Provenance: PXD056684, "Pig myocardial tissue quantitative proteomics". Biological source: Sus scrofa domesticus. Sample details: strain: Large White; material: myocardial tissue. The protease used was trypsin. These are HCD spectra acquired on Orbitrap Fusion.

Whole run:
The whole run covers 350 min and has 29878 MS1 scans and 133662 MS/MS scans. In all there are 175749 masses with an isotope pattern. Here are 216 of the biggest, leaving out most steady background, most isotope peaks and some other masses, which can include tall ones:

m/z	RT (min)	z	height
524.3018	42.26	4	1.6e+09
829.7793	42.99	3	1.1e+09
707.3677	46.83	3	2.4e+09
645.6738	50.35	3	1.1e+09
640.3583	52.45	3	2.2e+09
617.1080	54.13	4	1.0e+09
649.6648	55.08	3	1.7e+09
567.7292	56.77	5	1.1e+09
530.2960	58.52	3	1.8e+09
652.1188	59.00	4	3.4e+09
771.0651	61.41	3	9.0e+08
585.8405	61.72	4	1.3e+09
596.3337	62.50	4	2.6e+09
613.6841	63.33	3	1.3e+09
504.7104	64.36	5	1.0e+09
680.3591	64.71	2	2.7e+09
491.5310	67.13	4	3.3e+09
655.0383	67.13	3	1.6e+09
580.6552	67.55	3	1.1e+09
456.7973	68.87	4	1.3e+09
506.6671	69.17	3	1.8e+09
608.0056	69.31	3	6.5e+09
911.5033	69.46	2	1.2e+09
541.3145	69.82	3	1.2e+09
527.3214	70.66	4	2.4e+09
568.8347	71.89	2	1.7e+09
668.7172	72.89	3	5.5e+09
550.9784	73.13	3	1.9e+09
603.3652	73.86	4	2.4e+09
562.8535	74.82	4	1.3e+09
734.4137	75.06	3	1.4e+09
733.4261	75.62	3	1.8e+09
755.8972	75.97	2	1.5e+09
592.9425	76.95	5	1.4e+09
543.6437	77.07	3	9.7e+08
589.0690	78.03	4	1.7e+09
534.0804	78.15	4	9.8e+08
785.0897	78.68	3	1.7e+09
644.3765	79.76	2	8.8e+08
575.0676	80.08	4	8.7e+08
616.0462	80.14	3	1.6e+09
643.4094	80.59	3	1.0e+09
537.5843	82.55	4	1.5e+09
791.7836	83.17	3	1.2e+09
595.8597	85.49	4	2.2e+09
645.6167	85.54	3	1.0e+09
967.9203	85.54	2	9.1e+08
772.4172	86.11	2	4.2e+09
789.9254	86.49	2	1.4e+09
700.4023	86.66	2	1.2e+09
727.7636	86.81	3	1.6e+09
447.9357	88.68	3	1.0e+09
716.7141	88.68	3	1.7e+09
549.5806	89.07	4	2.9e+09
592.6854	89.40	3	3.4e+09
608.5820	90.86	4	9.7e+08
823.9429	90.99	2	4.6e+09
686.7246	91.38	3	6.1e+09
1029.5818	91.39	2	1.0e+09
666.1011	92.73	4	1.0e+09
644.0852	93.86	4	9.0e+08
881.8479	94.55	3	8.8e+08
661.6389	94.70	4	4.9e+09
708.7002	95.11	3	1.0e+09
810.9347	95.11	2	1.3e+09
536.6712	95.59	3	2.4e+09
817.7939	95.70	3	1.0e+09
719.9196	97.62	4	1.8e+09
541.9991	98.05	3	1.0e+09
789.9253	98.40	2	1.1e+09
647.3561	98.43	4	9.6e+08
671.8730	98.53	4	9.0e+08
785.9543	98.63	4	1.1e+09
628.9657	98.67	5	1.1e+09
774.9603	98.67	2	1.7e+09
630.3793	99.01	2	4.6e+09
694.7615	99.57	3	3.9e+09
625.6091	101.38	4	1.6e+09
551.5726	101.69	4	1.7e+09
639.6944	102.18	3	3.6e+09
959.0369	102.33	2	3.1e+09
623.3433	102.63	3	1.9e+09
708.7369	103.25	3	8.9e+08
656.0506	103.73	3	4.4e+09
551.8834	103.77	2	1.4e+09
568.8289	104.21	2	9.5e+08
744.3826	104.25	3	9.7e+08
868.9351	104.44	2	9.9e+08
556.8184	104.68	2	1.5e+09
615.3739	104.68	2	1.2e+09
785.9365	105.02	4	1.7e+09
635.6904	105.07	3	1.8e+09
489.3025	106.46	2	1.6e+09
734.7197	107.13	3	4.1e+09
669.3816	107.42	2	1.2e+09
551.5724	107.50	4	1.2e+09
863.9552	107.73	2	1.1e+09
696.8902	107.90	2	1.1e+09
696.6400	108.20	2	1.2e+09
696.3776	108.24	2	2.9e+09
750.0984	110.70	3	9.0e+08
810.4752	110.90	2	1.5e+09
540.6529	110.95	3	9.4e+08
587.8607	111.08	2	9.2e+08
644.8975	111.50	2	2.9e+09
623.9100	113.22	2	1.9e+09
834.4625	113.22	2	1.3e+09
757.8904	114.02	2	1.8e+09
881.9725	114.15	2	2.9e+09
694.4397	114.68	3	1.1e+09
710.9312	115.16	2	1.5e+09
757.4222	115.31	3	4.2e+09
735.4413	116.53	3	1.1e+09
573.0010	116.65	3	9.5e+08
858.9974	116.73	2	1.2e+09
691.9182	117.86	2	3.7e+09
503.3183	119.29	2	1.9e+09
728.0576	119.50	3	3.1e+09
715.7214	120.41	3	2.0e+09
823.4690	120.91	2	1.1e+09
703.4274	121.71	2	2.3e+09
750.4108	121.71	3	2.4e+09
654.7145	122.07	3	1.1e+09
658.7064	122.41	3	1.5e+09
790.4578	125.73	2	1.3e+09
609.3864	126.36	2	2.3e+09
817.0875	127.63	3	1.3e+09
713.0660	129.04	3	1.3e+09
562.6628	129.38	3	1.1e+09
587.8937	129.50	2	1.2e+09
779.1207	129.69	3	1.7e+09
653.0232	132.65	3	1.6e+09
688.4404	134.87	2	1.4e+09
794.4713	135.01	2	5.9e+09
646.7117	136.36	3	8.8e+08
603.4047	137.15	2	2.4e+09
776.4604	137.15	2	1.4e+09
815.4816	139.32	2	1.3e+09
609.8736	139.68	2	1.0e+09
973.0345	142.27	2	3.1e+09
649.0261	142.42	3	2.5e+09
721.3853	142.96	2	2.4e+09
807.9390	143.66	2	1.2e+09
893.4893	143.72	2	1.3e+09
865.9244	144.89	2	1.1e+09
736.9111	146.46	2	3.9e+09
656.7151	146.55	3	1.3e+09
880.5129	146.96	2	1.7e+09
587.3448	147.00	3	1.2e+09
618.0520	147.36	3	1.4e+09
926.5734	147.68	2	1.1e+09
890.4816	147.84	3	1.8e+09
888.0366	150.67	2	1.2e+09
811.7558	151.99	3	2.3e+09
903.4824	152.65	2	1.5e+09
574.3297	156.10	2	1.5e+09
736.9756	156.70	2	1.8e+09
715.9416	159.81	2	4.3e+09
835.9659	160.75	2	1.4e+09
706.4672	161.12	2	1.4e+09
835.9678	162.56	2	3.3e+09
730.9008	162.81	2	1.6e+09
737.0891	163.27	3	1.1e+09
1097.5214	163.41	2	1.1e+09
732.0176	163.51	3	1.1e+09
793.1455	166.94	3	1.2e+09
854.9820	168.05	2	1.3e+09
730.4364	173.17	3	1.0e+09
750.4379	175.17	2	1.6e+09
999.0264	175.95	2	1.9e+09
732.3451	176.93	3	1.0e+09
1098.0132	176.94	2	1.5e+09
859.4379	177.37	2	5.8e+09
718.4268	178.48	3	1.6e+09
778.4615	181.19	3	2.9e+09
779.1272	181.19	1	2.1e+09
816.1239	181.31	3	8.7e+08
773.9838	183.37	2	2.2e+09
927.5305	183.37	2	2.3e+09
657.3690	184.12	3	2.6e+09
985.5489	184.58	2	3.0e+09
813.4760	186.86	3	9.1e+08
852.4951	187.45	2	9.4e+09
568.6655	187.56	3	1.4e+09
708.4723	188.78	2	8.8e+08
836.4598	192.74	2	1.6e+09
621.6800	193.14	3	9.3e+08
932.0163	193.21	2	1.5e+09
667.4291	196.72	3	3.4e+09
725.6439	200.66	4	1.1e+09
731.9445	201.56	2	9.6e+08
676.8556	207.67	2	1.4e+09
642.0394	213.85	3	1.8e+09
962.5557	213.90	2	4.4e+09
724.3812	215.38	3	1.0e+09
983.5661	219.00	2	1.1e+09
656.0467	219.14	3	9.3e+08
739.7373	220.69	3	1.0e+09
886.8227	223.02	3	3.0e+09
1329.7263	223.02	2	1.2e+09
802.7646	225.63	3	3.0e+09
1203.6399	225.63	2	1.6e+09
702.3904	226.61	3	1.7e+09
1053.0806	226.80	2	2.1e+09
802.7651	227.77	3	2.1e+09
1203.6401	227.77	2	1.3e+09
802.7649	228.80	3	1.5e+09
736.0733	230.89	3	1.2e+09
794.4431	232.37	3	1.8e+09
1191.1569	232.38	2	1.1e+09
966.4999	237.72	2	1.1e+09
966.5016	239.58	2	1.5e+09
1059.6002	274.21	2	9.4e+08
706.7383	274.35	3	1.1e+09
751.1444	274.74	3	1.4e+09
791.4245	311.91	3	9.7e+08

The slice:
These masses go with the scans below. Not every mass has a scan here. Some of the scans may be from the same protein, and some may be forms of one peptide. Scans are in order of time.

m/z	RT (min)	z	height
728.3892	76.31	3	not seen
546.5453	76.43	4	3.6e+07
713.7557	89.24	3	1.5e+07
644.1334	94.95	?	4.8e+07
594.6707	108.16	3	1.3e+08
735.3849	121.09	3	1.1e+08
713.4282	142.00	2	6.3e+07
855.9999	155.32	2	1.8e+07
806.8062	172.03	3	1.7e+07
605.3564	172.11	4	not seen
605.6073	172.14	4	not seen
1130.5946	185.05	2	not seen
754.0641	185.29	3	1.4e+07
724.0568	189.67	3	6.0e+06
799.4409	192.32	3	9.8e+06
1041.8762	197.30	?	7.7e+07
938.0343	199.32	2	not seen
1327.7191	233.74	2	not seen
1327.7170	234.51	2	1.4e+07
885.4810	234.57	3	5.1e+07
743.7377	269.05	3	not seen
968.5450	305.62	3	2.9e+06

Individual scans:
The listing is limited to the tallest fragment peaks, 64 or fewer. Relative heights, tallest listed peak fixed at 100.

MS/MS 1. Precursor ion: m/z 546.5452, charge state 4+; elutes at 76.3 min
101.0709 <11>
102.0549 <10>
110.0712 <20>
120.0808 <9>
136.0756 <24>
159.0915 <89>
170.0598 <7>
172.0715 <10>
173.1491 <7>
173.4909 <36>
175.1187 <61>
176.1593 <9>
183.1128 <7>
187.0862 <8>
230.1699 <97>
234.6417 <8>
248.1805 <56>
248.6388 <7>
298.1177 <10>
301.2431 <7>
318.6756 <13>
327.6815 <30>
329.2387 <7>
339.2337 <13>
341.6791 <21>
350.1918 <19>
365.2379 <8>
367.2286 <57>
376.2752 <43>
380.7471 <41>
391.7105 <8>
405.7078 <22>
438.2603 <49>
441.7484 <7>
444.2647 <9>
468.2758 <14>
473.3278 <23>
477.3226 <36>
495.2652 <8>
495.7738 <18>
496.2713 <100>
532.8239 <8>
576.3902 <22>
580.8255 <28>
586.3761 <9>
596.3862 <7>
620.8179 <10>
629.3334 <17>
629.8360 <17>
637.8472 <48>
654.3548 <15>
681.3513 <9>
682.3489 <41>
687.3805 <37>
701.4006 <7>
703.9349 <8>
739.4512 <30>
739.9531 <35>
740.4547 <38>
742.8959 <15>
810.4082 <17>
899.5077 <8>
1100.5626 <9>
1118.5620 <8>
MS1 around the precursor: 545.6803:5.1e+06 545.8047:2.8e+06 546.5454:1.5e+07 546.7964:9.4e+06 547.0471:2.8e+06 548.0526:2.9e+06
Marked peaks:
m/z 101.0709: imm Q
m/z 102.0549: imm E
m/z 110.0712: imm H
m/z 159.0915: imm W
m/z 172.0715: NG internal
m/z 175.1187: y1
m/z 230.1699: tag ion
m/z 248.6388: b2²⁺
m/z 339.2337: a1
m/z 341.6791: b3²⁺
m/z 367.2286: b1
m/z 380.7471: y4²⁺
m/z 405.7078: b4²⁺
m/z 438.2603: y5²⁺
m/z 468.2758: a2
m/z 495.7738: y6²⁺
m/z 496.2713: b2
m/z 580.8255: y8²⁺
m/z 586.3761: DIK(+229.16) internal
m/z 629.3334: y9-NH3²⁺
m/z 629.8360: y9-NH3²⁺+i
m/z 637.8472: y9²⁺
m/z 654.3548: a3
m/z 682.3489: b3
m/z 687.3805: y10²⁺
m/z 701.4006: DDIK(+229.16) internal
m/z 742.8959: y11-NH3²⁺
m/z 810.4082: b4
Shortlist:
1. (+229.16)-HEWQVNGLDDIK(+229.16)DR (prob. 99%)
Protein: Cofilin-2 (CFL2, Q5G6V9)

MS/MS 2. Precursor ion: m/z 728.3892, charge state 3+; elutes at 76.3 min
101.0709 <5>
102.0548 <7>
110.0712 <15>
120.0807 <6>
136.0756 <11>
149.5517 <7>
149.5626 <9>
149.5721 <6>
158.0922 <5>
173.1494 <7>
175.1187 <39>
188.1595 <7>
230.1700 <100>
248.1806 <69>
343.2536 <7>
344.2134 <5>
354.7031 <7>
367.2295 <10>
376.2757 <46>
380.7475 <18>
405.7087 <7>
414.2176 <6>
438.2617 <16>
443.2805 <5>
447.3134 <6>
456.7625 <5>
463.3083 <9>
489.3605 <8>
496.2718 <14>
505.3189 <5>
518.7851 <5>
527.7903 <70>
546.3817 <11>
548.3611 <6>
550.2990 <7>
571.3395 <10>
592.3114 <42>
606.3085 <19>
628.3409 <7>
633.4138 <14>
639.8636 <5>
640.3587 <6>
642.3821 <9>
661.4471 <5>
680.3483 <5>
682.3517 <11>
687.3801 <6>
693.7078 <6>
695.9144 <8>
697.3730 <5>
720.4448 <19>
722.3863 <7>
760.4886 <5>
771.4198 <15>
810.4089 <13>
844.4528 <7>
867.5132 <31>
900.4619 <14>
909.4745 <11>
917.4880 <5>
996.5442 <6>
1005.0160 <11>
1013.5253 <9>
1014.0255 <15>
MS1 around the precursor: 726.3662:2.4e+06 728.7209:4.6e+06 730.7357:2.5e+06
Same neutral mass as scan 1, in a different charge state and at about the same time. The peaks in common include that scan's b2, b3, b4, b4²⁺, y1, y4²⁺, y5²⁺ and y10²⁺.
Marked peaks:
m/z 101.0709: imm Q
m/z 102.0548: imm E
m/z 110.0712: imm H
m/z 158.0922: y1-NH3
m/z 175.1187: y1
m/z 230.1700: tag ion
m/z 367.2295: b1
m/z 380.7475: y4²⁺
m/z 405.7087: b4²⁺
m/z 438.2617: y5²⁺
m/z 496.2718: b2
m/z 682.3517: b3
m/z 687.3801: y10²⁺
m/z 722.3863: prec-H2O³⁺
m/z 760.4886: y4
m/z 810.4089: b4
m/z 844.4528: y12²⁺
m/z 900.4619: y13-NH3²⁺
m/z 909.4745: b5
Shortlist:
1. (+229.16)-HEWQVNGLDDIK(+229.16)DR (prob. 99%)
Protein: Cofilin-2 (CFL2, Q5G6V9)

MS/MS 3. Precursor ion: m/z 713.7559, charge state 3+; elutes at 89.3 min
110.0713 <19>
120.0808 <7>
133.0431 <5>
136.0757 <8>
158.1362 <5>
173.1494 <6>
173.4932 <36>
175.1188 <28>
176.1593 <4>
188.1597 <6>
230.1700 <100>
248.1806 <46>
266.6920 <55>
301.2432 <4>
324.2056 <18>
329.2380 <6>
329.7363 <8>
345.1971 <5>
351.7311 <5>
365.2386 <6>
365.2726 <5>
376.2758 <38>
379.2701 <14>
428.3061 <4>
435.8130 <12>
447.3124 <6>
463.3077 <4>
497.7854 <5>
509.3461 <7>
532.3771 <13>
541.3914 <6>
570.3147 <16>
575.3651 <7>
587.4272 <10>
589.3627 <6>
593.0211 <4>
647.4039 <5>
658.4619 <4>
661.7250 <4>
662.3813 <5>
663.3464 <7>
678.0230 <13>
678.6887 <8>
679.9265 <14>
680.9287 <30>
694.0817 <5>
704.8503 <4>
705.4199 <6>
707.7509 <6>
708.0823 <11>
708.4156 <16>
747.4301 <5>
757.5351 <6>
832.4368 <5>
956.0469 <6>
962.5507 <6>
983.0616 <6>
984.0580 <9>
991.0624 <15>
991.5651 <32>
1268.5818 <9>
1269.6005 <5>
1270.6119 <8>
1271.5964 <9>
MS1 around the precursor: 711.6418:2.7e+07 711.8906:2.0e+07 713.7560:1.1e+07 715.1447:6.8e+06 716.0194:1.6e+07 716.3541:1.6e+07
Marked peaks:
m/z 120.0808: imm F
m/z 133.0431: imm C(cam)
m/z 175.1188: y1
m/z 230.1700: tag ion
m/z 266.6920: y2²⁺
m/z 324.2056: y3²⁺
m/z 329.7363: b2²⁺
m/z 379.2701: b3²⁺
m/z 435.8130: b4²⁺
m/z 509.3461: b5²⁺
m/z 532.3771: y2
m/z 587.4272: b1
m/z 589.3627: b6²⁺
m/z 647.4039: y3
m/z 658.4619: b2
m/z 707.7509: prec-H2O³⁺
m/z 708.0823: prec-NH3³⁺
m/z 708.4156: prec-NH3³⁺+i
m/z 757.5351: b3
m/z 832.4368: y5-NH3
m/z 962.5507: y6
Shortlist:
1. (+229.16)-K(+229.16)AVLFC(+57.02)LSDDK(+229.16)R (prob. 99%)
Protein: Cofilin-2 (CFL2, Q5G6V9)

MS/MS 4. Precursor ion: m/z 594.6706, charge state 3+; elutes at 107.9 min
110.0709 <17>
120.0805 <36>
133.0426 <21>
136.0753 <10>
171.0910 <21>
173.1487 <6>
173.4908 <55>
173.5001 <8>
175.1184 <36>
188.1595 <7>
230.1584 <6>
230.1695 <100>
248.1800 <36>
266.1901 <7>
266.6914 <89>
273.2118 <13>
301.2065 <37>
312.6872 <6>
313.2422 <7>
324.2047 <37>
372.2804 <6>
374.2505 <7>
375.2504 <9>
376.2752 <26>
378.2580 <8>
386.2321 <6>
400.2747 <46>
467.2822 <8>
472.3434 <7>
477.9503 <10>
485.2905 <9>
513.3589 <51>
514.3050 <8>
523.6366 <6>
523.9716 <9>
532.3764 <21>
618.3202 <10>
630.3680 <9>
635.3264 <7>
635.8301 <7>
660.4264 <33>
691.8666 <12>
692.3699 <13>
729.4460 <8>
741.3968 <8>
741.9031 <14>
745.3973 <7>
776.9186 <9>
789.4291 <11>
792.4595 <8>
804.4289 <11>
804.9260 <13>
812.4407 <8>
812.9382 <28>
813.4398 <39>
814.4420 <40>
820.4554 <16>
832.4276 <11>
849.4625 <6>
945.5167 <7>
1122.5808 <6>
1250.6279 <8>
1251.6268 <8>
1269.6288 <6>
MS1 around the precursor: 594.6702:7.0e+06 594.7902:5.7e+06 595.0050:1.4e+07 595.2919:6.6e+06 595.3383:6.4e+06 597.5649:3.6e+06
Compared with scan 3, the neutral mass is about 357.26 Da lighter. The peaks in common include scan 3's y1, y2, y2²⁺ and y3²⁺. Moved by the same mass: scan 3's b2 to 301.2065 (b1 here), b3 to 400.2747 (b2 here).
Marked peaks:
m/z 120.0805: imm F
m/z 133.0426: imm C(cam)
m/z 175.1184: y1
m/z 230.1695: tag ion
m/z 266.6914: y2²⁺
m/z 273.2118: a1
m/z 301.2065: b1
m/z 324.2047: y3²⁺
m/z 372.2804: a2
m/z 400.2747: b2
m/z 513.3589: b3
m/z 532.3764: y2
m/z 635.3264: y8²⁺
m/z 635.8301: y8²⁺+i
m/z 660.4264: b4
m/z 691.8666: y9²⁺
m/z 692.3699: y9²⁺+i
m/z 741.3968: y10²⁺
m/z 745.3973: y4-NH3
m/z 792.4595: a5
m/z 820.4554: b5
m/z 832.4276: y5-NH3
m/z 849.4625: y5
m/z 945.5167: y6-NH3
m/z 1122.5808: y7
m/z 1250.6279: b9
m/z 1251.6268: y8-H2O
Shortlist:
1. (+229.16)-AVLFC(+57.02)LSDDK(+229.16)R (prob. 99%)
Protein: Cofilin-2 (CFL2, Q5G6V9)

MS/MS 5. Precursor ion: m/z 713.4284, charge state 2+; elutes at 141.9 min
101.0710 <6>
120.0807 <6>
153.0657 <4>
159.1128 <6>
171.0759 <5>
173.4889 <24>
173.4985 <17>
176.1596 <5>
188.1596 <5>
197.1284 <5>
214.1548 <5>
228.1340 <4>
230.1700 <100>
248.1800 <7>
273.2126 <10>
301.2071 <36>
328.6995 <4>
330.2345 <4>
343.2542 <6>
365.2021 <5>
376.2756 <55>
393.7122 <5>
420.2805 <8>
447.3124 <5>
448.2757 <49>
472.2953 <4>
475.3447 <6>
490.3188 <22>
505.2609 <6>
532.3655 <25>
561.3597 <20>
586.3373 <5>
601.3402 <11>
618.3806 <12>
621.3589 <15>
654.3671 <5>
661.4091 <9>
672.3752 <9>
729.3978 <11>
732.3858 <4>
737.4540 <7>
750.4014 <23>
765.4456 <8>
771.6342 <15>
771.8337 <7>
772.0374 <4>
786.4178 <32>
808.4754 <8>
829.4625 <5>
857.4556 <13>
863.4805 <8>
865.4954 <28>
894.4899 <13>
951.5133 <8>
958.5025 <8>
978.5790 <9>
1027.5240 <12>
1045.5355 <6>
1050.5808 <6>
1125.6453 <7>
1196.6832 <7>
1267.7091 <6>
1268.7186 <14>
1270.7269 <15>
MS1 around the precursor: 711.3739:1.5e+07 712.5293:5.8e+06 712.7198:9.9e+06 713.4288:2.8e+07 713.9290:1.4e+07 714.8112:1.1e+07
Marked peaks:
m/z 120.0807: imm F
m/z 230.1700: tag ion
m/z 273.2126: a1
m/z 301.2071: b1
m/z 376.2756: y1
m/z 420.2805: a2
m/z 448.2757: b2
m/z 475.3447: y2
m/z 532.3655: y3
m/z 561.3597: b3
m/z 618.3806: b4
m/z 661.4091: y4
m/z 737.4540: a5
m/z 765.4456: b5
m/z 808.4754: y5
m/z 865.4954: y6
m/z 894.4899: b6
m/z 951.5133: b7
m/z 978.5790: y7
m/z 1050.5808: b8
m/z 1125.6453: y8
Shortlist:
1. (+229.16)-AFIGFEGVK(+229.16) (prob. 99%)
Protein: Desmoplakin (A0A480EUM4)
Another precursor seems to contribute: (+229.16)-LEEAGGATSVQIEMNK(+229.16)/3 at m/z 712.38, with b2 472.2953, y2 490.3188, b3 601.3402, y3 621.3589, b4 672.3752, b5 729.3978, y4 750.4014, b6 786.4178, b7 857.4556, y5 863.4805, b8 958.5025, b9 1045.5355

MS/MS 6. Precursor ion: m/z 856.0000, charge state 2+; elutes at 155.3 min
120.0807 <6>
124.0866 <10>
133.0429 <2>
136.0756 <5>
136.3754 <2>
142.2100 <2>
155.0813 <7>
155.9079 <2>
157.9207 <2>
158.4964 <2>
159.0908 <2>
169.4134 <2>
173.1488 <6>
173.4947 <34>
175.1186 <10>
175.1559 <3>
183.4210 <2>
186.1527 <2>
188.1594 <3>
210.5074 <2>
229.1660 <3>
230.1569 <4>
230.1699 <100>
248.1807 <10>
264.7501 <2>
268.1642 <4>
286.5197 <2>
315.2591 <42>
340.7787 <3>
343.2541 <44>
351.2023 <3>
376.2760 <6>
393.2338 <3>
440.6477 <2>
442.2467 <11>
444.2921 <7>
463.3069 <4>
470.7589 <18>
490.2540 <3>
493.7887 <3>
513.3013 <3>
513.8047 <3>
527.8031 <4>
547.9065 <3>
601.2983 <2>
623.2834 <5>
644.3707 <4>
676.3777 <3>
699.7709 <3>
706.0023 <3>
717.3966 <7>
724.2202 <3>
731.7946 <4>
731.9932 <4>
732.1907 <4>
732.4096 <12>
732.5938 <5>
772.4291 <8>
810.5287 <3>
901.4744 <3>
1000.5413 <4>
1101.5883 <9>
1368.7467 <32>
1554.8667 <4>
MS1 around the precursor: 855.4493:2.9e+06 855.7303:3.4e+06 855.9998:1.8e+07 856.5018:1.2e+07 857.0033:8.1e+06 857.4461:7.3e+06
Marked peaks:
m/z 175.1186: y1
m/z 230.1699: tag ion
m/z 268.1642: PGL internal
m/z 315.2591: a1
m/z 343.2541: b1
m/z 444.2921: y4
m/z 644.3707: y6
m/z 772.4291: y7
m/z 810.5287: b6
m/z 901.4744: y8
m/z 1000.5413: y9
m/z 1101.5883: y10
m/z 1368.7467: y13
Shortlist:
1. (+229.16)-IPGLTVEQAEAVVR (prob. 99%)
Protein: Cytoplasmic dynein 1 heavy chain 1 (A0A480ITF4)

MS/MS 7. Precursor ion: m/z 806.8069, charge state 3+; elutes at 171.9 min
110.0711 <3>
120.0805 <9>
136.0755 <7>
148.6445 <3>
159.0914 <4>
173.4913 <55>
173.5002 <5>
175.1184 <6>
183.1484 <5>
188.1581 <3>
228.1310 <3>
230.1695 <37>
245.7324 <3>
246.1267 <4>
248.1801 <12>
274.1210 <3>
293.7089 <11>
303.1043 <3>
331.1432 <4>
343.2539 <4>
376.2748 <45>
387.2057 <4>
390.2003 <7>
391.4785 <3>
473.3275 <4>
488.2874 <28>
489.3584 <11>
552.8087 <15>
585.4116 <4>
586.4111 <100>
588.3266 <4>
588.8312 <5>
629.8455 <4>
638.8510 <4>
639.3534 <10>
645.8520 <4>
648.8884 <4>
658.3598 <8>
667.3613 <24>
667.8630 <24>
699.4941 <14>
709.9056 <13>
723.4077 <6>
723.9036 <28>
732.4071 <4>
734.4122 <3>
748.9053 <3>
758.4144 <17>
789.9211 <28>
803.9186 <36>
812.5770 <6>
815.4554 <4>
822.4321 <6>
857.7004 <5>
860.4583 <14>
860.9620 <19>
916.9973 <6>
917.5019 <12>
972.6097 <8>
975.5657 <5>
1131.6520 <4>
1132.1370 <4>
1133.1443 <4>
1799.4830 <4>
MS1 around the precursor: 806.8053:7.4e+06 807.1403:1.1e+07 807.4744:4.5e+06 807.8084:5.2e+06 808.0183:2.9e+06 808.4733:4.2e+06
Marked peaks:
m/z 230.1695: tag ion
m/z 246.1267: LC(+57.02)-CO internal
m/z 274.1210: LC(+57.02) internal
m/z 293.7089: y3²⁺
m/z 331.1432: GLC(+57.02) internal
m/z 376.2748: y1
m/z 387.2057: LC(+57.02)L internal
m/z 390.2003: b1
m/z 488.2874: b4²⁺
m/z 489.3584: y2
m/z 552.8087: b5²⁺
m/z 586.4111: y3
m/z 588.3266: b6²⁺
m/z 629.8455: b7-H2O²⁺
m/z 638.8510: b7²⁺
m/z 658.3598: b8-H2O²⁺
m/z 667.3613: b8²⁺
m/z 667.8630: b8²⁺+i
m/z 699.4941: y4
m/z 723.9036: b9²⁺
m/z 803.9186: b10²⁺
m/z 812.5770: y5
m/z 860.4583: b11²⁺
m/z 860.9620: b11²⁺+i
m/z 916.9973: b12²⁺
m/z 917.5019: b12²⁺+i
m/z 972.6097: y6
m/z 975.5657: b4
Shortlist:
1. (+229.16)-C(+57.02)IK(+229.16)DEATGLC(+57.02)LLPLK(+229.16) (prob. 99%)
Protein: Desmoplakin (A0A480EUM4)

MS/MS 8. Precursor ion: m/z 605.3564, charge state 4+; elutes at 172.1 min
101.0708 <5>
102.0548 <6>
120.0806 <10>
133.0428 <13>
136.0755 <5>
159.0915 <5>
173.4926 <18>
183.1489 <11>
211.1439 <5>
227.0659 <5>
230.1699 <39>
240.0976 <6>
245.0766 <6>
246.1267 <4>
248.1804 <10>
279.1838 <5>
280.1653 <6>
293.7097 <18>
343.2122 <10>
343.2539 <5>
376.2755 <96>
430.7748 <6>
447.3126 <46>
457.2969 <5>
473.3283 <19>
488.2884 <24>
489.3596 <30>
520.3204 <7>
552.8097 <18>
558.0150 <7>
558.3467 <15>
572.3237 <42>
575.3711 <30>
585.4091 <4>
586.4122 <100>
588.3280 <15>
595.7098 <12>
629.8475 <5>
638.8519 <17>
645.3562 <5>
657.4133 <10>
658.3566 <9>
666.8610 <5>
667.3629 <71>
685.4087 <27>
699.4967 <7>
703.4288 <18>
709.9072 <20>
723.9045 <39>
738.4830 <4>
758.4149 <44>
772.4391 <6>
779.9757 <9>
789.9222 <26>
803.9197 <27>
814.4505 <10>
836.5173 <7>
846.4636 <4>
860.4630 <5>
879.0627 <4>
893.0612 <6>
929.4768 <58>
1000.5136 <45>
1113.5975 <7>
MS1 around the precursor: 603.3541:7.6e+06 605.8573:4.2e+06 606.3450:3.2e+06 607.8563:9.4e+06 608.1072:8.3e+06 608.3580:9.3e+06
Same neutral mass as scan 7, in a different charge state and at about the same time. The peaks in common include that scan's b9²⁺, b10²⁺, b11²⁺, y1, y2, y3, y3²⁺ and y4.
Marked peaks:
m/z 102.0548: imm E
m/z 133.0428: imm C(cam)
m/z 183.1489: LP-CO internal
m/z 211.1439: LP internal
m/z 227.0659: DE-H2O internal
m/z 230.1699: tag ion
m/z 245.0766: DE internal
m/z 293.7097: y3²⁺
m/z 376.2755: y1
m/z 430.7748: b3²⁺
m/z 488.2884: b4²⁺
m/z 489.3596: y2
m/z 552.8097: b5²⁺
m/z 586.4122: y3
m/z 588.3280: b6²⁺
m/z 629.8475: b7-H2O²⁺
m/z 638.8519: b7²⁺
m/z 658.3566: b8-H2O²⁺
m/z 667.3629: b8²⁺
m/z 699.4967: y4
m/z 723.9045: b9²⁺
m/z 803.9197: b10²⁺
m/z 860.4630: b11²⁺
Shortlist:
1. (+229.16)-C(+57.02)IK(+229.16)DEATGLC(+57.02)LLPLK(+229.16) (prob. 99%)
Protein: Desmoplakin (A0A480EUM4)

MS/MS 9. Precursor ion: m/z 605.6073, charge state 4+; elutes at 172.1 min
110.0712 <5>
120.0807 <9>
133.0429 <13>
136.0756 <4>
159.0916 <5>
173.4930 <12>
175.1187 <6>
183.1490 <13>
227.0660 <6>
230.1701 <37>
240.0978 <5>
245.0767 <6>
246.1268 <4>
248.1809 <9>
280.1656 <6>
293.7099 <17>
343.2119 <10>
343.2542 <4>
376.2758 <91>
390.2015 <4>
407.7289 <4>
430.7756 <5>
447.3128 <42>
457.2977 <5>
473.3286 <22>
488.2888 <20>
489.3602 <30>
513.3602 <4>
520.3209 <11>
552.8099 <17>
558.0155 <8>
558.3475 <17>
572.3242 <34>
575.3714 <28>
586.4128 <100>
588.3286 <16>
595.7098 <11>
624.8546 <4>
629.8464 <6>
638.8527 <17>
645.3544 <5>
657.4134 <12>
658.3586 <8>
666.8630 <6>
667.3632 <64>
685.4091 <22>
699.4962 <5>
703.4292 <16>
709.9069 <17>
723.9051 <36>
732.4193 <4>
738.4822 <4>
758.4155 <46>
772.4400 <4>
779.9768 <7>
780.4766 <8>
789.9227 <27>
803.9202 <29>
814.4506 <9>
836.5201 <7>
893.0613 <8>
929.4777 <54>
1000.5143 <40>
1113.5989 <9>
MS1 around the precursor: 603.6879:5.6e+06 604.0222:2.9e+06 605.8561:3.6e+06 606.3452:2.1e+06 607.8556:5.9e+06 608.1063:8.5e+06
Marked peaks:
m/z 133.0429: imm C(cam)
m/z 227.0660: DE-H2O internal
m/z 230.1701: tag ion
m/z 245.0767: DE internal
m/z 293.7099: y3²⁺
m/z 376.2758: y1
m/z 390.2015: b1
m/z 430.7756: b3²⁺
m/z 488.2888: b4²⁺
m/z 489.3602: y2
m/z 552.8099: b5²⁺
m/z 586.4128: y3
m/z 588.3286: b6²⁺
m/z 629.8464: b7-H2O²⁺
m/z 638.8527: b7²⁺
m/z 658.3586: b8-H2O²⁺
m/z 667.3632: b8²⁺
m/z 699.4962: y4
m/z 723.9051: b9²⁺
m/z 803.9202: b10²⁺
Shortlist:
1. (+229.16)-C(+57.02)IK(+229.16)DEATGLC(+57.02)LLPLK(+229.16) selected as M+1 (prob. 99%)
Protein: Desmoplakin (A0A480EUM4)

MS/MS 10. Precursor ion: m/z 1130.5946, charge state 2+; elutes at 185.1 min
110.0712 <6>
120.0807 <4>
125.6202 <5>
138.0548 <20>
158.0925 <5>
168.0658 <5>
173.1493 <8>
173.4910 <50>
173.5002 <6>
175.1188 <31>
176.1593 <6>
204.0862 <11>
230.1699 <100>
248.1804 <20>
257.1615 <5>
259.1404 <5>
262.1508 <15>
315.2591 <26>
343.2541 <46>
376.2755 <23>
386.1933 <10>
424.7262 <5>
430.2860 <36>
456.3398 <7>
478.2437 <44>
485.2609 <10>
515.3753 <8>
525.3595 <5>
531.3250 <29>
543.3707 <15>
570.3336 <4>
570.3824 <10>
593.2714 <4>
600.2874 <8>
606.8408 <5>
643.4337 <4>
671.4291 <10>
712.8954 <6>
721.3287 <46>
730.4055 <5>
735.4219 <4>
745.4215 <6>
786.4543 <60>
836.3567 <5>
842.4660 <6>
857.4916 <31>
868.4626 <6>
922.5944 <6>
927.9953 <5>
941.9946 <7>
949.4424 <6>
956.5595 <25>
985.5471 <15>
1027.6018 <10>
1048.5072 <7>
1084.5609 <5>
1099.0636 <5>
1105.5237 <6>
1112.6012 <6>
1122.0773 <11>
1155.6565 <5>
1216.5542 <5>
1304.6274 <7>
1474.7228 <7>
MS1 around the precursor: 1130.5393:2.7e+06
Marked peaks:
m/z 158.0925: y1-NH3
m/z 175.1188: y1
m/z 230.1699: tag ion
m/z 259.1404: y2-NH3
m/z 315.2591: a1
m/z 343.2541: b1
m/z 430.2860: b2
m/z 478.2437: y4
m/z 515.3753: a3
m/z 525.3595: b3-H2O
m/z 543.3707: b3
m/z 593.2714: y5
m/z 643.4337: a4
m/z 671.4291: b4
m/z 721.3287: y6
m/z 786.4543: b5
m/z 836.3567: y7
m/z 857.4916: b6
m/z 949.4424: y8
m/z 956.5595: b7
m/z 1027.6018: b8
m/z 1048.5072: y9
m/z 1105.5237: y10
m/z 1122.0773: prec-NH3²⁺
m/z 1155.6565: b9
m/z 1216.5542: y11-NH3
m/z 1304.6274: y12
m/z 1474.7228: y14
Shortlist:
1. (+229.16)-LSLQDAVAQGVIDQDMATR (prob. 99%)
Protein: Desmoplakin (A0A480EUM4)

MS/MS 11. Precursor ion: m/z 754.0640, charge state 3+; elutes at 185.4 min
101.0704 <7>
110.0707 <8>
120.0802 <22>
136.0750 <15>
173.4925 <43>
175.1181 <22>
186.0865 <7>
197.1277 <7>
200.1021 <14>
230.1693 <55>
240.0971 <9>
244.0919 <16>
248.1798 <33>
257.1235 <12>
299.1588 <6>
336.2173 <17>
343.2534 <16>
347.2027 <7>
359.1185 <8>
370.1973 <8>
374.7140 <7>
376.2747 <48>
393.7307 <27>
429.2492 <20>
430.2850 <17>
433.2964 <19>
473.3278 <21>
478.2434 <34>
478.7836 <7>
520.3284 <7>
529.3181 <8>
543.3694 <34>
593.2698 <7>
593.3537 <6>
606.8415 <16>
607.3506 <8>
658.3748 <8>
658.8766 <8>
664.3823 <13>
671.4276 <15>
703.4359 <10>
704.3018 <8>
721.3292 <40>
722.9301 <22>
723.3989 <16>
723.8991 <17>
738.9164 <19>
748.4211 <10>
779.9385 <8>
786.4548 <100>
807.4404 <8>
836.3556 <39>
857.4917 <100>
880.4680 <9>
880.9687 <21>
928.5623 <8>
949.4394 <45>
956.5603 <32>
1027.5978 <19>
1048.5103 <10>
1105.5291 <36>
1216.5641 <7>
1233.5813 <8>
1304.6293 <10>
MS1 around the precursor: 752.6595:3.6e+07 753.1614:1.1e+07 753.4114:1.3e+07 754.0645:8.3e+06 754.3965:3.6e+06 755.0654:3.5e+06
Same neutral mass as scan 10, in a different charge state and at about the same time. The peaks in common include scan 10's y4, y5, y6, y7, y8, y9, y10 and y12.
Marked peaks:
m/z 101.0704: imm Q
m/z 175.1181: y1
m/z 186.0865: QG internal
m/z 200.1021: AQ internal
m/z 230.1693: tag ion
m/z 244.0919: QD internal
m/z 257.1235: AQG internal
m/z 343.2534: b1
m/z 347.2027: y3
m/z 359.1185: DQD internal
m/z 430.2850: b2
m/z 478.2434: y4
m/z 543.3694: b3
m/z 593.2698: y5
m/z 671.4276: b4
m/z 704.3018: y6-NH3
m/z 721.3292: y6
m/z 786.4548: b5
m/z 836.3556: y7
m/z 857.4917: b6
m/z 928.5623: a7
m/z 949.4394: y8
m/z 956.5603: b7
m/z 1027.5978: b8
m/z 1048.5103: y9
m/z 1105.5291: y10
m/z 1216.5641: y11-NH3
m/z 1233.5813: y11
m/z 1304.6293: y12
Shortlist:
1. (+229.16)-LSLQDAVAQGVIDQDMATR (prob. 99%)
Protein: Desmoplakin (A0A480EUM4)

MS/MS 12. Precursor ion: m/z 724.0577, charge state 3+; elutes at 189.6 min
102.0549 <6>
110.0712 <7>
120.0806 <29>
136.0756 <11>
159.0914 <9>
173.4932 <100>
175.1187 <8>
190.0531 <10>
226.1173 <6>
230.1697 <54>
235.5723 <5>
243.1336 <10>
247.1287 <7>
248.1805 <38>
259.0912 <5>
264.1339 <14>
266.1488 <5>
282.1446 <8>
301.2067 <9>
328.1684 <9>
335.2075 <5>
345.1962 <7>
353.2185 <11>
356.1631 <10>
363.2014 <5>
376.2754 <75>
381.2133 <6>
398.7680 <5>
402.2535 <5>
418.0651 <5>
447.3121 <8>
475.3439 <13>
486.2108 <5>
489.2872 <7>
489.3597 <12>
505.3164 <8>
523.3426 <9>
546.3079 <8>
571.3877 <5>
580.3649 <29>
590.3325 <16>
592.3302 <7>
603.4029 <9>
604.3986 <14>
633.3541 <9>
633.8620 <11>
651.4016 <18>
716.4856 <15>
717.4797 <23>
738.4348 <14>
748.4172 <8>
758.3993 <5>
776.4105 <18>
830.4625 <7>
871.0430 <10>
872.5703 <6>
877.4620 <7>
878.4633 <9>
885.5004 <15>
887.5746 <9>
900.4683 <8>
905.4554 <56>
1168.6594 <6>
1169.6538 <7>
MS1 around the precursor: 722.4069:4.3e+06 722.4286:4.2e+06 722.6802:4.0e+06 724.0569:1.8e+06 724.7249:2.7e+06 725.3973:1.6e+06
Marked peaks:
m/z 102.0549: imm E
m/z 120.0806: imm F
m/z 159.0914: imm W
m/z 230.1697: tag ion
m/z 264.1339: PPS-H2O internal
m/z 282.1446: PPS internal
m/z 301.2067: b1
m/z 376.2754: y1
m/z 381.2133: PPSV internal
m/z 402.2535: b2
m/z 489.2872: b3
m/z 523.3426: y2
m/z 580.3649: y3
m/z 590.3325: b4
m/z 633.3541: y10²⁺
m/z 651.4016: y4
m/z 738.4348: y5
m/z 748.4172: a5
m/z 758.3993: b5-H2O
m/z 776.4105: b5
m/z 877.4620: a6
m/z 885.5004: y6
m/z 905.4554: b6
m/z 1168.6594: y9
m/z 1169.6538: y9+i
Shortlist:
1. (+229.16)-ATSTWEPPSVFSAGFK(+229.16) (prob. 99%)
Protein: J domain-containing protein (A0A8D1GHT3)

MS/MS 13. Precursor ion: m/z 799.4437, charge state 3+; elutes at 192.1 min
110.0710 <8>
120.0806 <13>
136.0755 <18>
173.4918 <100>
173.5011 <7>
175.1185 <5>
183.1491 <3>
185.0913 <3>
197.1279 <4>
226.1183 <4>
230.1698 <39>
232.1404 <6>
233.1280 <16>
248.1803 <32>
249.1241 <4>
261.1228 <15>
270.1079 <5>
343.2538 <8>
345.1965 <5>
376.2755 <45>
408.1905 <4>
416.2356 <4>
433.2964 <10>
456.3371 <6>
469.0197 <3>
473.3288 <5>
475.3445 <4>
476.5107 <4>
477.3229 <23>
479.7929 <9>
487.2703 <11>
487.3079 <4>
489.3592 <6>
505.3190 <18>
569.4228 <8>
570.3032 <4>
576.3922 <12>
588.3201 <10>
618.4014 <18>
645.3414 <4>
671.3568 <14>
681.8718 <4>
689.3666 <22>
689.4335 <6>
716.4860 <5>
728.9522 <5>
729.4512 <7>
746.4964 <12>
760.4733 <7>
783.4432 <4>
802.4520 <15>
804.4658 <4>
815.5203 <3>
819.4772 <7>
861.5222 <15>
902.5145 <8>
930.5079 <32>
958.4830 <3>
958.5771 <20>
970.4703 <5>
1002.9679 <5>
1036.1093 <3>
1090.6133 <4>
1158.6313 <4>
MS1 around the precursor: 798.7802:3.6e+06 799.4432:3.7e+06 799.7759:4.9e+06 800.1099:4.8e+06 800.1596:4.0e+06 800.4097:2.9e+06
Marked peaks:
m/z 120.0806: imm F
m/z 136.0755: imm Y
m/z 230.1698: tag ion
m/z 270.1079: PN(+0.98)G internal
m/z 345.1965: b1
m/z 376.2755: y1
m/z 408.1905: PYF internal
m/z 416.2356: b2
m/z 477.3229: y2
m/z 479.7929: y7²⁺
m/z 487.2703: b3
m/z 570.3032: b4-H2O
m/z 576.3922: y3
m/z 588.3201: b4
m/z 671.3568: b5-H2O
m/z 689.3666: b5
m/z 746.4964: y5
m/z 802.4520: b6
m/z 861.5222: y6
m/z 902.5145: a7
m/z 930.5079: b7
m/z 958.5771: y7
Shortlist:
1. (+229.16)-DAATTLQPYFTPN(+0.98)GLVTK(+229.16) (prob. 90%)
Protein: Cytoplasmic dynein 1 heavy chain 1 (A0A480ITF4)

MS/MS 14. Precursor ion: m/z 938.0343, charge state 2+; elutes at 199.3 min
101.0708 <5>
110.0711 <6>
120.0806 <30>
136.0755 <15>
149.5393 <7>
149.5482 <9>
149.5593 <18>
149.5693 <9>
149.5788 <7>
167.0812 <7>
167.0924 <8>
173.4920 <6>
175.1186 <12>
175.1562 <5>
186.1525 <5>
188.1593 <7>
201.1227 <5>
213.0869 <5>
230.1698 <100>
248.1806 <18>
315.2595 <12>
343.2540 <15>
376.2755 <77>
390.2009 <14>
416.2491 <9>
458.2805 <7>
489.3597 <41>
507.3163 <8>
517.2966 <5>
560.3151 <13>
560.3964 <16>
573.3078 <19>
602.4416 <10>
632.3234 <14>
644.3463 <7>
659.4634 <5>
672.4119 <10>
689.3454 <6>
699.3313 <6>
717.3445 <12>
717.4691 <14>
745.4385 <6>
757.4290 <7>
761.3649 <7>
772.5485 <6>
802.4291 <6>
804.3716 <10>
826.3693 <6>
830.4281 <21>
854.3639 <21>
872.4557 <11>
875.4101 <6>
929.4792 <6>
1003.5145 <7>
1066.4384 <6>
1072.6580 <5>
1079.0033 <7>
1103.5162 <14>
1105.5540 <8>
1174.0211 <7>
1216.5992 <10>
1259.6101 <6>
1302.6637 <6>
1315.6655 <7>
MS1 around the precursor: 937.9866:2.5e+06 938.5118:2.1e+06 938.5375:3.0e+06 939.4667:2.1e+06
Marked peaks:
m/z 230.1698: tag ion
m/z 376.2755: y1
m/z 416.2491: b1
m/z 489.3597: y2
m/z 517.2966: b2
m/z 560.3964: y3
m/z 632.3234: b3
m/z 659.4634: y4
m/z 761.3649: b4
m/z 772.5485: y5
m/z 875.4101: b5
m/z 1103.5162: b7
m/z 1216.5992: b8
m/z 1315.6655: b9
Shortlist:
1. (+229.16)-WTDENIDLVALK(+229.16) (prob. 99%)
Protein: Cytoplasmic dynein 1 heavy chain 1 (A0A480ITF4)

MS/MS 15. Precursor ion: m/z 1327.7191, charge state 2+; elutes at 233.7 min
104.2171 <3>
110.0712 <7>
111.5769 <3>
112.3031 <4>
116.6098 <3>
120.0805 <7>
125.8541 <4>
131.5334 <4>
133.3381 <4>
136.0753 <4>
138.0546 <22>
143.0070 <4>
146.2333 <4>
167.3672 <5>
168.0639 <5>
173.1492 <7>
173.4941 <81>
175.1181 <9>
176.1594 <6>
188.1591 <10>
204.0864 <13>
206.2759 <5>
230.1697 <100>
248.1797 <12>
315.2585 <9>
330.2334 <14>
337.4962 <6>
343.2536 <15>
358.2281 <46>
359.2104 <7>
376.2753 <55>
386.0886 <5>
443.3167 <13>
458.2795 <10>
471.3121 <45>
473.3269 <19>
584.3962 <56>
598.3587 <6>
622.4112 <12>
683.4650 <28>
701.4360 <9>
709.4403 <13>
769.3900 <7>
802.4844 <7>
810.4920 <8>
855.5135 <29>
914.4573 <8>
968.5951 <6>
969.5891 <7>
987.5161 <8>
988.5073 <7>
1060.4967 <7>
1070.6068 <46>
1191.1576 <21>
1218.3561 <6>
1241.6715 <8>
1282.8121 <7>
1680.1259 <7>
Marked peaks:
m/z 120.0805: imm F
m/z 136.0753: imm Y
m/z 230.1697: tag ion
m/z 330.2334: a1
m/z 358.2281: b1
m/z 376.2753: y1
m/z 443.3167: a2
m/z 471.3121: b2
m/z 584.3962: b3
m/z 622.4112: y3
m/z 683.4650: b4
m/z 709.4403: y4
m/z 810.4920: y5
m/z 855.5135: b6
m/z 968.5951: b7
m/z 1070.6068: y7
Shortlist:
1. (+229.16)-QILVGDIGDTVEDPYTSFVK(+229.16) (prob. 99%)
Protein: Cofilin-2 (CFL2, Q5G6V9)

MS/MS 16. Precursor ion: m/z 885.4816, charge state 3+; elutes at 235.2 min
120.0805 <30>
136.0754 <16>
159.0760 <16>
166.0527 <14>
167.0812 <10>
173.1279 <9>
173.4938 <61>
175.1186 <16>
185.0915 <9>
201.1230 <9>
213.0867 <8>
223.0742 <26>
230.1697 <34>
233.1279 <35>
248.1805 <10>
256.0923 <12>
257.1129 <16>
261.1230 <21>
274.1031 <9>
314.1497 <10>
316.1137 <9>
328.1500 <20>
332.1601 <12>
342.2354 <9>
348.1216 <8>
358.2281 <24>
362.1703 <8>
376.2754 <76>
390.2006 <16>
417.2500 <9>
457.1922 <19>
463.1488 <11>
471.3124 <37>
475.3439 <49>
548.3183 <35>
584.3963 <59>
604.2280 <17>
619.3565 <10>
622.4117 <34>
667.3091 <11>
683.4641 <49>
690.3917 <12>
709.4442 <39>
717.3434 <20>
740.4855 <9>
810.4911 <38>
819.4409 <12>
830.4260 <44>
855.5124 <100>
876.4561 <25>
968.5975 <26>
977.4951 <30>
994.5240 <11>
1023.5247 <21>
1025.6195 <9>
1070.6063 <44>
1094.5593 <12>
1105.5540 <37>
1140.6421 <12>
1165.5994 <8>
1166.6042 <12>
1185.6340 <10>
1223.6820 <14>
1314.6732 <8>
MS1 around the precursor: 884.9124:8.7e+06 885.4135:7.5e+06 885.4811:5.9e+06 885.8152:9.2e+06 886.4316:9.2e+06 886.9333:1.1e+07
The same neutral mass as scan 15, in a different charge state. The peaks in common include that scan's b4, b6, b7, y1, y3, y4, y5 and y7.
Marked peaks:
m/z 120.0805: imm F
m/z 136.0754: imm Y
m/z 173.1279: TV-CO internal
m/z 185.0915: DP-CO internal
m/z 201.1230: TV internal
m/z 213.0867: DP internal
m/z 230.1697: tag ion
m/z 233.1279: PY-CO internal
m/z 256.0923: GDT-H2O internal
m/z 261.1230: PY internal
m/z 274.1031: GDT internal
m/z 358.2281: b1
m/z 362.1703: PYT internal
m/z 376.2754: y1
m/z 471.3124: b2
m/z 475.3439: y2
m/z 584.3963: b3
m/z 622.4117: y3
m/z 683.4641: b4
m/z 709.4442: y4
m/z 740.4855: b5
m/z 810.4911: y5
m/z 855.5124: b6
m/z 968.5975: b7
m/z 1025.6195: b8
m/z 1070.6063: y7
m/z 1140.6421: b9
m/z 1185.6340: y8
m/z 1223.6820: b10-H2O
m/z 1314.6732: y9
Shortlist:
1. (+229.16)-QILVGDIGDTVEDPYTSFVK(+229.16) (prob. 99%)
Protein: Cofilin-2 (CFL2, Q5G6V9)

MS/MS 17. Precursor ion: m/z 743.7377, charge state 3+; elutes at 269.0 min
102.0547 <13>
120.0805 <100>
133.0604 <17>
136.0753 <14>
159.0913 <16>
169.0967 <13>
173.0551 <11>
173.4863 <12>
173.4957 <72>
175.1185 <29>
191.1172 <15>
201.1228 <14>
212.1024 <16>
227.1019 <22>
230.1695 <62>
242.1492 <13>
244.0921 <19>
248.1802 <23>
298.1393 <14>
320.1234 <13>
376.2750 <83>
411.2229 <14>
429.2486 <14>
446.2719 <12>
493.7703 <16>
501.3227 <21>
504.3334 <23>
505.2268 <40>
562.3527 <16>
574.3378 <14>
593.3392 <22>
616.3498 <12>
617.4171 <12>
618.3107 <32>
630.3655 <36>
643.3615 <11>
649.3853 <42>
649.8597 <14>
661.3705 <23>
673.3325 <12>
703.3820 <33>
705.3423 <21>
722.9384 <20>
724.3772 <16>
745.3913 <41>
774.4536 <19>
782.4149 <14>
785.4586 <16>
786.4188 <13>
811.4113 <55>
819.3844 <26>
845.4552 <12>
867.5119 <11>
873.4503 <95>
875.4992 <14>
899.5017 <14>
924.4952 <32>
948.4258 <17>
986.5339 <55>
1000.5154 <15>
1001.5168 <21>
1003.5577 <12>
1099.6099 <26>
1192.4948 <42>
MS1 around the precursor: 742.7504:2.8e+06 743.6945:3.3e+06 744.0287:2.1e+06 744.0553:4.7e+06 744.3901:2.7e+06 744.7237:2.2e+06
Marked peaks:
m/z 120.0805: imm F
m/z 159.0913: imm W
m/z 230.1695: tag ion
m/z 376.2750: y1
m/z 562.3527: y2
m/z 574.3378: b4
m/z 643.3615: b5-H2O
m/z 649.3853: y3
m/z 661.3705: b5
m/z 774.4536: b6
m/z 875.4992: b7
m/z 986.5339: b8-NH3
m/z 1003.5577: b8
Shortlist:
1. (+229.16)-SGSLSLTQFADMISWK(+229.16) (prob. 99%)
Protein: Desmoplakin (A0A480EUM4)
Another precursor seems to contribute: (+229.16)-C(+57.02)DLSNEEDILSMFSAIR/3 at m/z 743.69, with y1 175.1185, y4 446.2719, b2 505.2268, y5 593.3392, b3 618.3107, b4 705.3423, y6 724.3772, y7 811.4113, b5 819.3844, y8 924.4952, b6 948.4258, b8 1192.4948

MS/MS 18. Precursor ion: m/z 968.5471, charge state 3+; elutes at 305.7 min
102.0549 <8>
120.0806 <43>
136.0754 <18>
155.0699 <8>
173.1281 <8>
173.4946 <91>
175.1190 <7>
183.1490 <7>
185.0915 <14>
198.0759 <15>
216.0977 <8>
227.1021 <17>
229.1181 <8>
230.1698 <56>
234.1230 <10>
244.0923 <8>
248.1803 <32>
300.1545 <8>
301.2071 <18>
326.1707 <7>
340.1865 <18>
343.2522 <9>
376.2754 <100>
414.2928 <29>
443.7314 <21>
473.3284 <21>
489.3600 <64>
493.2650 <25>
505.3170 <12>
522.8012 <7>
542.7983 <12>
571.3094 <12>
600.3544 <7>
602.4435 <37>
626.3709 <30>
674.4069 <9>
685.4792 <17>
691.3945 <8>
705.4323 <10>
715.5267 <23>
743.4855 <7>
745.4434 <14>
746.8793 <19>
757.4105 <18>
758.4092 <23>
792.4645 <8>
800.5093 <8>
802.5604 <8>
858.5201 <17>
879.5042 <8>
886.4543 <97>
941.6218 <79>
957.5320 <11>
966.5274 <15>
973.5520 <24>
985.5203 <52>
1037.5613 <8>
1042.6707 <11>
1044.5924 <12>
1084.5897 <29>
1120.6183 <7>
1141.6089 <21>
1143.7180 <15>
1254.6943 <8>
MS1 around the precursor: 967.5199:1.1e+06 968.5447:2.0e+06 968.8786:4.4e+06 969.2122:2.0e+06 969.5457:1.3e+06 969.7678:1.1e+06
Marked peaks:
m/z 102.0549: imm E
m/z 120.0806: imm F
m/z 227.1021: PE internal
m/z 229.1181: EV internal
m/z 230.1698: tag ion
m/z 300.1545: TTP internal
m/z 301.2071: b1
m/z 326.1707: LPD internal
m/z 340.1865: PEL internal
m/z 376.2754: y1
m/z 414.2928: b2
m/z 489.3600: y2
m/z 602.4435: y3
m/z 626.3709: b4
m/z 715.5267: y4
m/z 757.4105: b5
m/z 886.4543: b6
m/z 941.6218: y6
m/z 957.5320: a7
m/z 985.5203: b7
m/z 1042.6707: y7
m/z 1084.5897: b8
m/z 1141.6089: b9
m/z 1143.7180: y8
m/z 1254.6943: b10
Shortlist:
1. (+229.16)-ALPDMEVVGLNFSSATTPELLLK(+229.16) (prob. 99%)
Protein: Cytoplasmic dynein 1 heavy chain 1 (A0A480ITF4)

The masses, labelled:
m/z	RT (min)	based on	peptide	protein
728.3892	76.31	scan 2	(+229.16)-HEWQVNGLDDIK(+229.16)DR	CFL2
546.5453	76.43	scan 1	(+229.16)-HEWQVNGLDDIK(+229.16)DR	CFL2
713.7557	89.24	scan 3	(+229.16)-K(+229.16)AVLFC(+57.02)LSDDK(+229.16)R	CFL2
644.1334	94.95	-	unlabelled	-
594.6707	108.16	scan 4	(+229.16)-AVLFC(+57.02)LSDDK(+229.16)R	CFL2
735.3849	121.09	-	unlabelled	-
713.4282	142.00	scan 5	(+229.16)-AFIGFEGVK(+229.16)	Desmoplakin (A0A480EUM4)
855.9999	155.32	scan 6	(+229.16)-IPGLTVEQAEAVVR	Cytoplasmic dynein 1 heavy chain 1 (A0A480ITF4)
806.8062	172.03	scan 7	(+229.16)-C(+57.02)IK(+229.16)DEATGLC(+57.02)LLPLK(+229.16)	Desmoplakin (A0A480EUM4)
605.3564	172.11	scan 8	(+229.16)-C(+57.02)IK(+229.16)DEATGLC(+57.02)LLPLK(+229.16)	Desmoplakin (A0A480EUM4)
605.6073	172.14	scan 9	(+229.16)-C(+57.02)IK(+229.16)DEATGLC(+57.02)LLPLK(+229.16) selected as M+1	Desmoplakin (A0A480EUM4)
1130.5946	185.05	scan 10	(+229.16)-LSLQDAVAQGVIDQDMATR	Desmoplakin (A0A480EUM4)
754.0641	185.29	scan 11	(+229.16)-LSLQDAVAQGVIDQDMATR	Desmoplakin (A0A480EUM4)
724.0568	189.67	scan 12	(+229.16)-ATSTWEPPSVFSAGFK(+229.16)	J domain-containing protein (A0A8D1GHT3)
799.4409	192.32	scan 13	(+229.16)-DAATTLQPYFTPN(+0.98)GLVTK(+229.16)	Cytoplasmic dynein 1 heavy chain 1 (A0A480ITF4)
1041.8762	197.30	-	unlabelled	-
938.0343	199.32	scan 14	(+229.16)-WTDENIDLVALK(+229.16)	Cytoplasmic dynein 1 heavy chain 1 (A0A480ITF4)
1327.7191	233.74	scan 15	(+229.16)-QILVGDIGDTVEDPYTSFVK(+229.16)	CFL2
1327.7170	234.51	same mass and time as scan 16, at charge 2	(+229.16)-QILVGDIGDTVEDPYTSFVK(+229.16)	CFL2
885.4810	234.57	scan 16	(+229.16)-QILVGDIGDTVEDPYTSFVK(+229.16)	CFL2
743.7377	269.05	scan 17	(+229.16)-SGSLSLTQFADMISWK(+229.16)	Desmoplakin (A0A480EUM4)
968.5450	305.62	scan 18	(+229.16)-ALPDMEVVGLNFSSATTPELLLK(+229.16)	Cytoplasmic dynein 1 heavy chain 1 (A0A480ITF4)

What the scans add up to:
- Scans 1, 2, 3, 4, 15 and 16: 4 peptides of Cofilin-2 (CFL2, Q5G6V9). These scans cover residues 34-45, 54-73 and 133-146 of its 166 residues.
- Scans 5, 7, 8, 9, 10, 11 and 17: 4 peptides of Desmoplakin (A0A480EUM4). These scans cover residues 2442-2456, 2558-2573, 2683-2701 and 2708-2716 of its 2885 residues.
- Scans 6, 13, 14 and 18: 4 peptides of Cytoplasmic dynein 1 heavy chain 1 (A0A480ITF4). These scans cover residues 2438-2455, 2631-2653, 2865-2876 and 3944-3957 of its 4666 residues.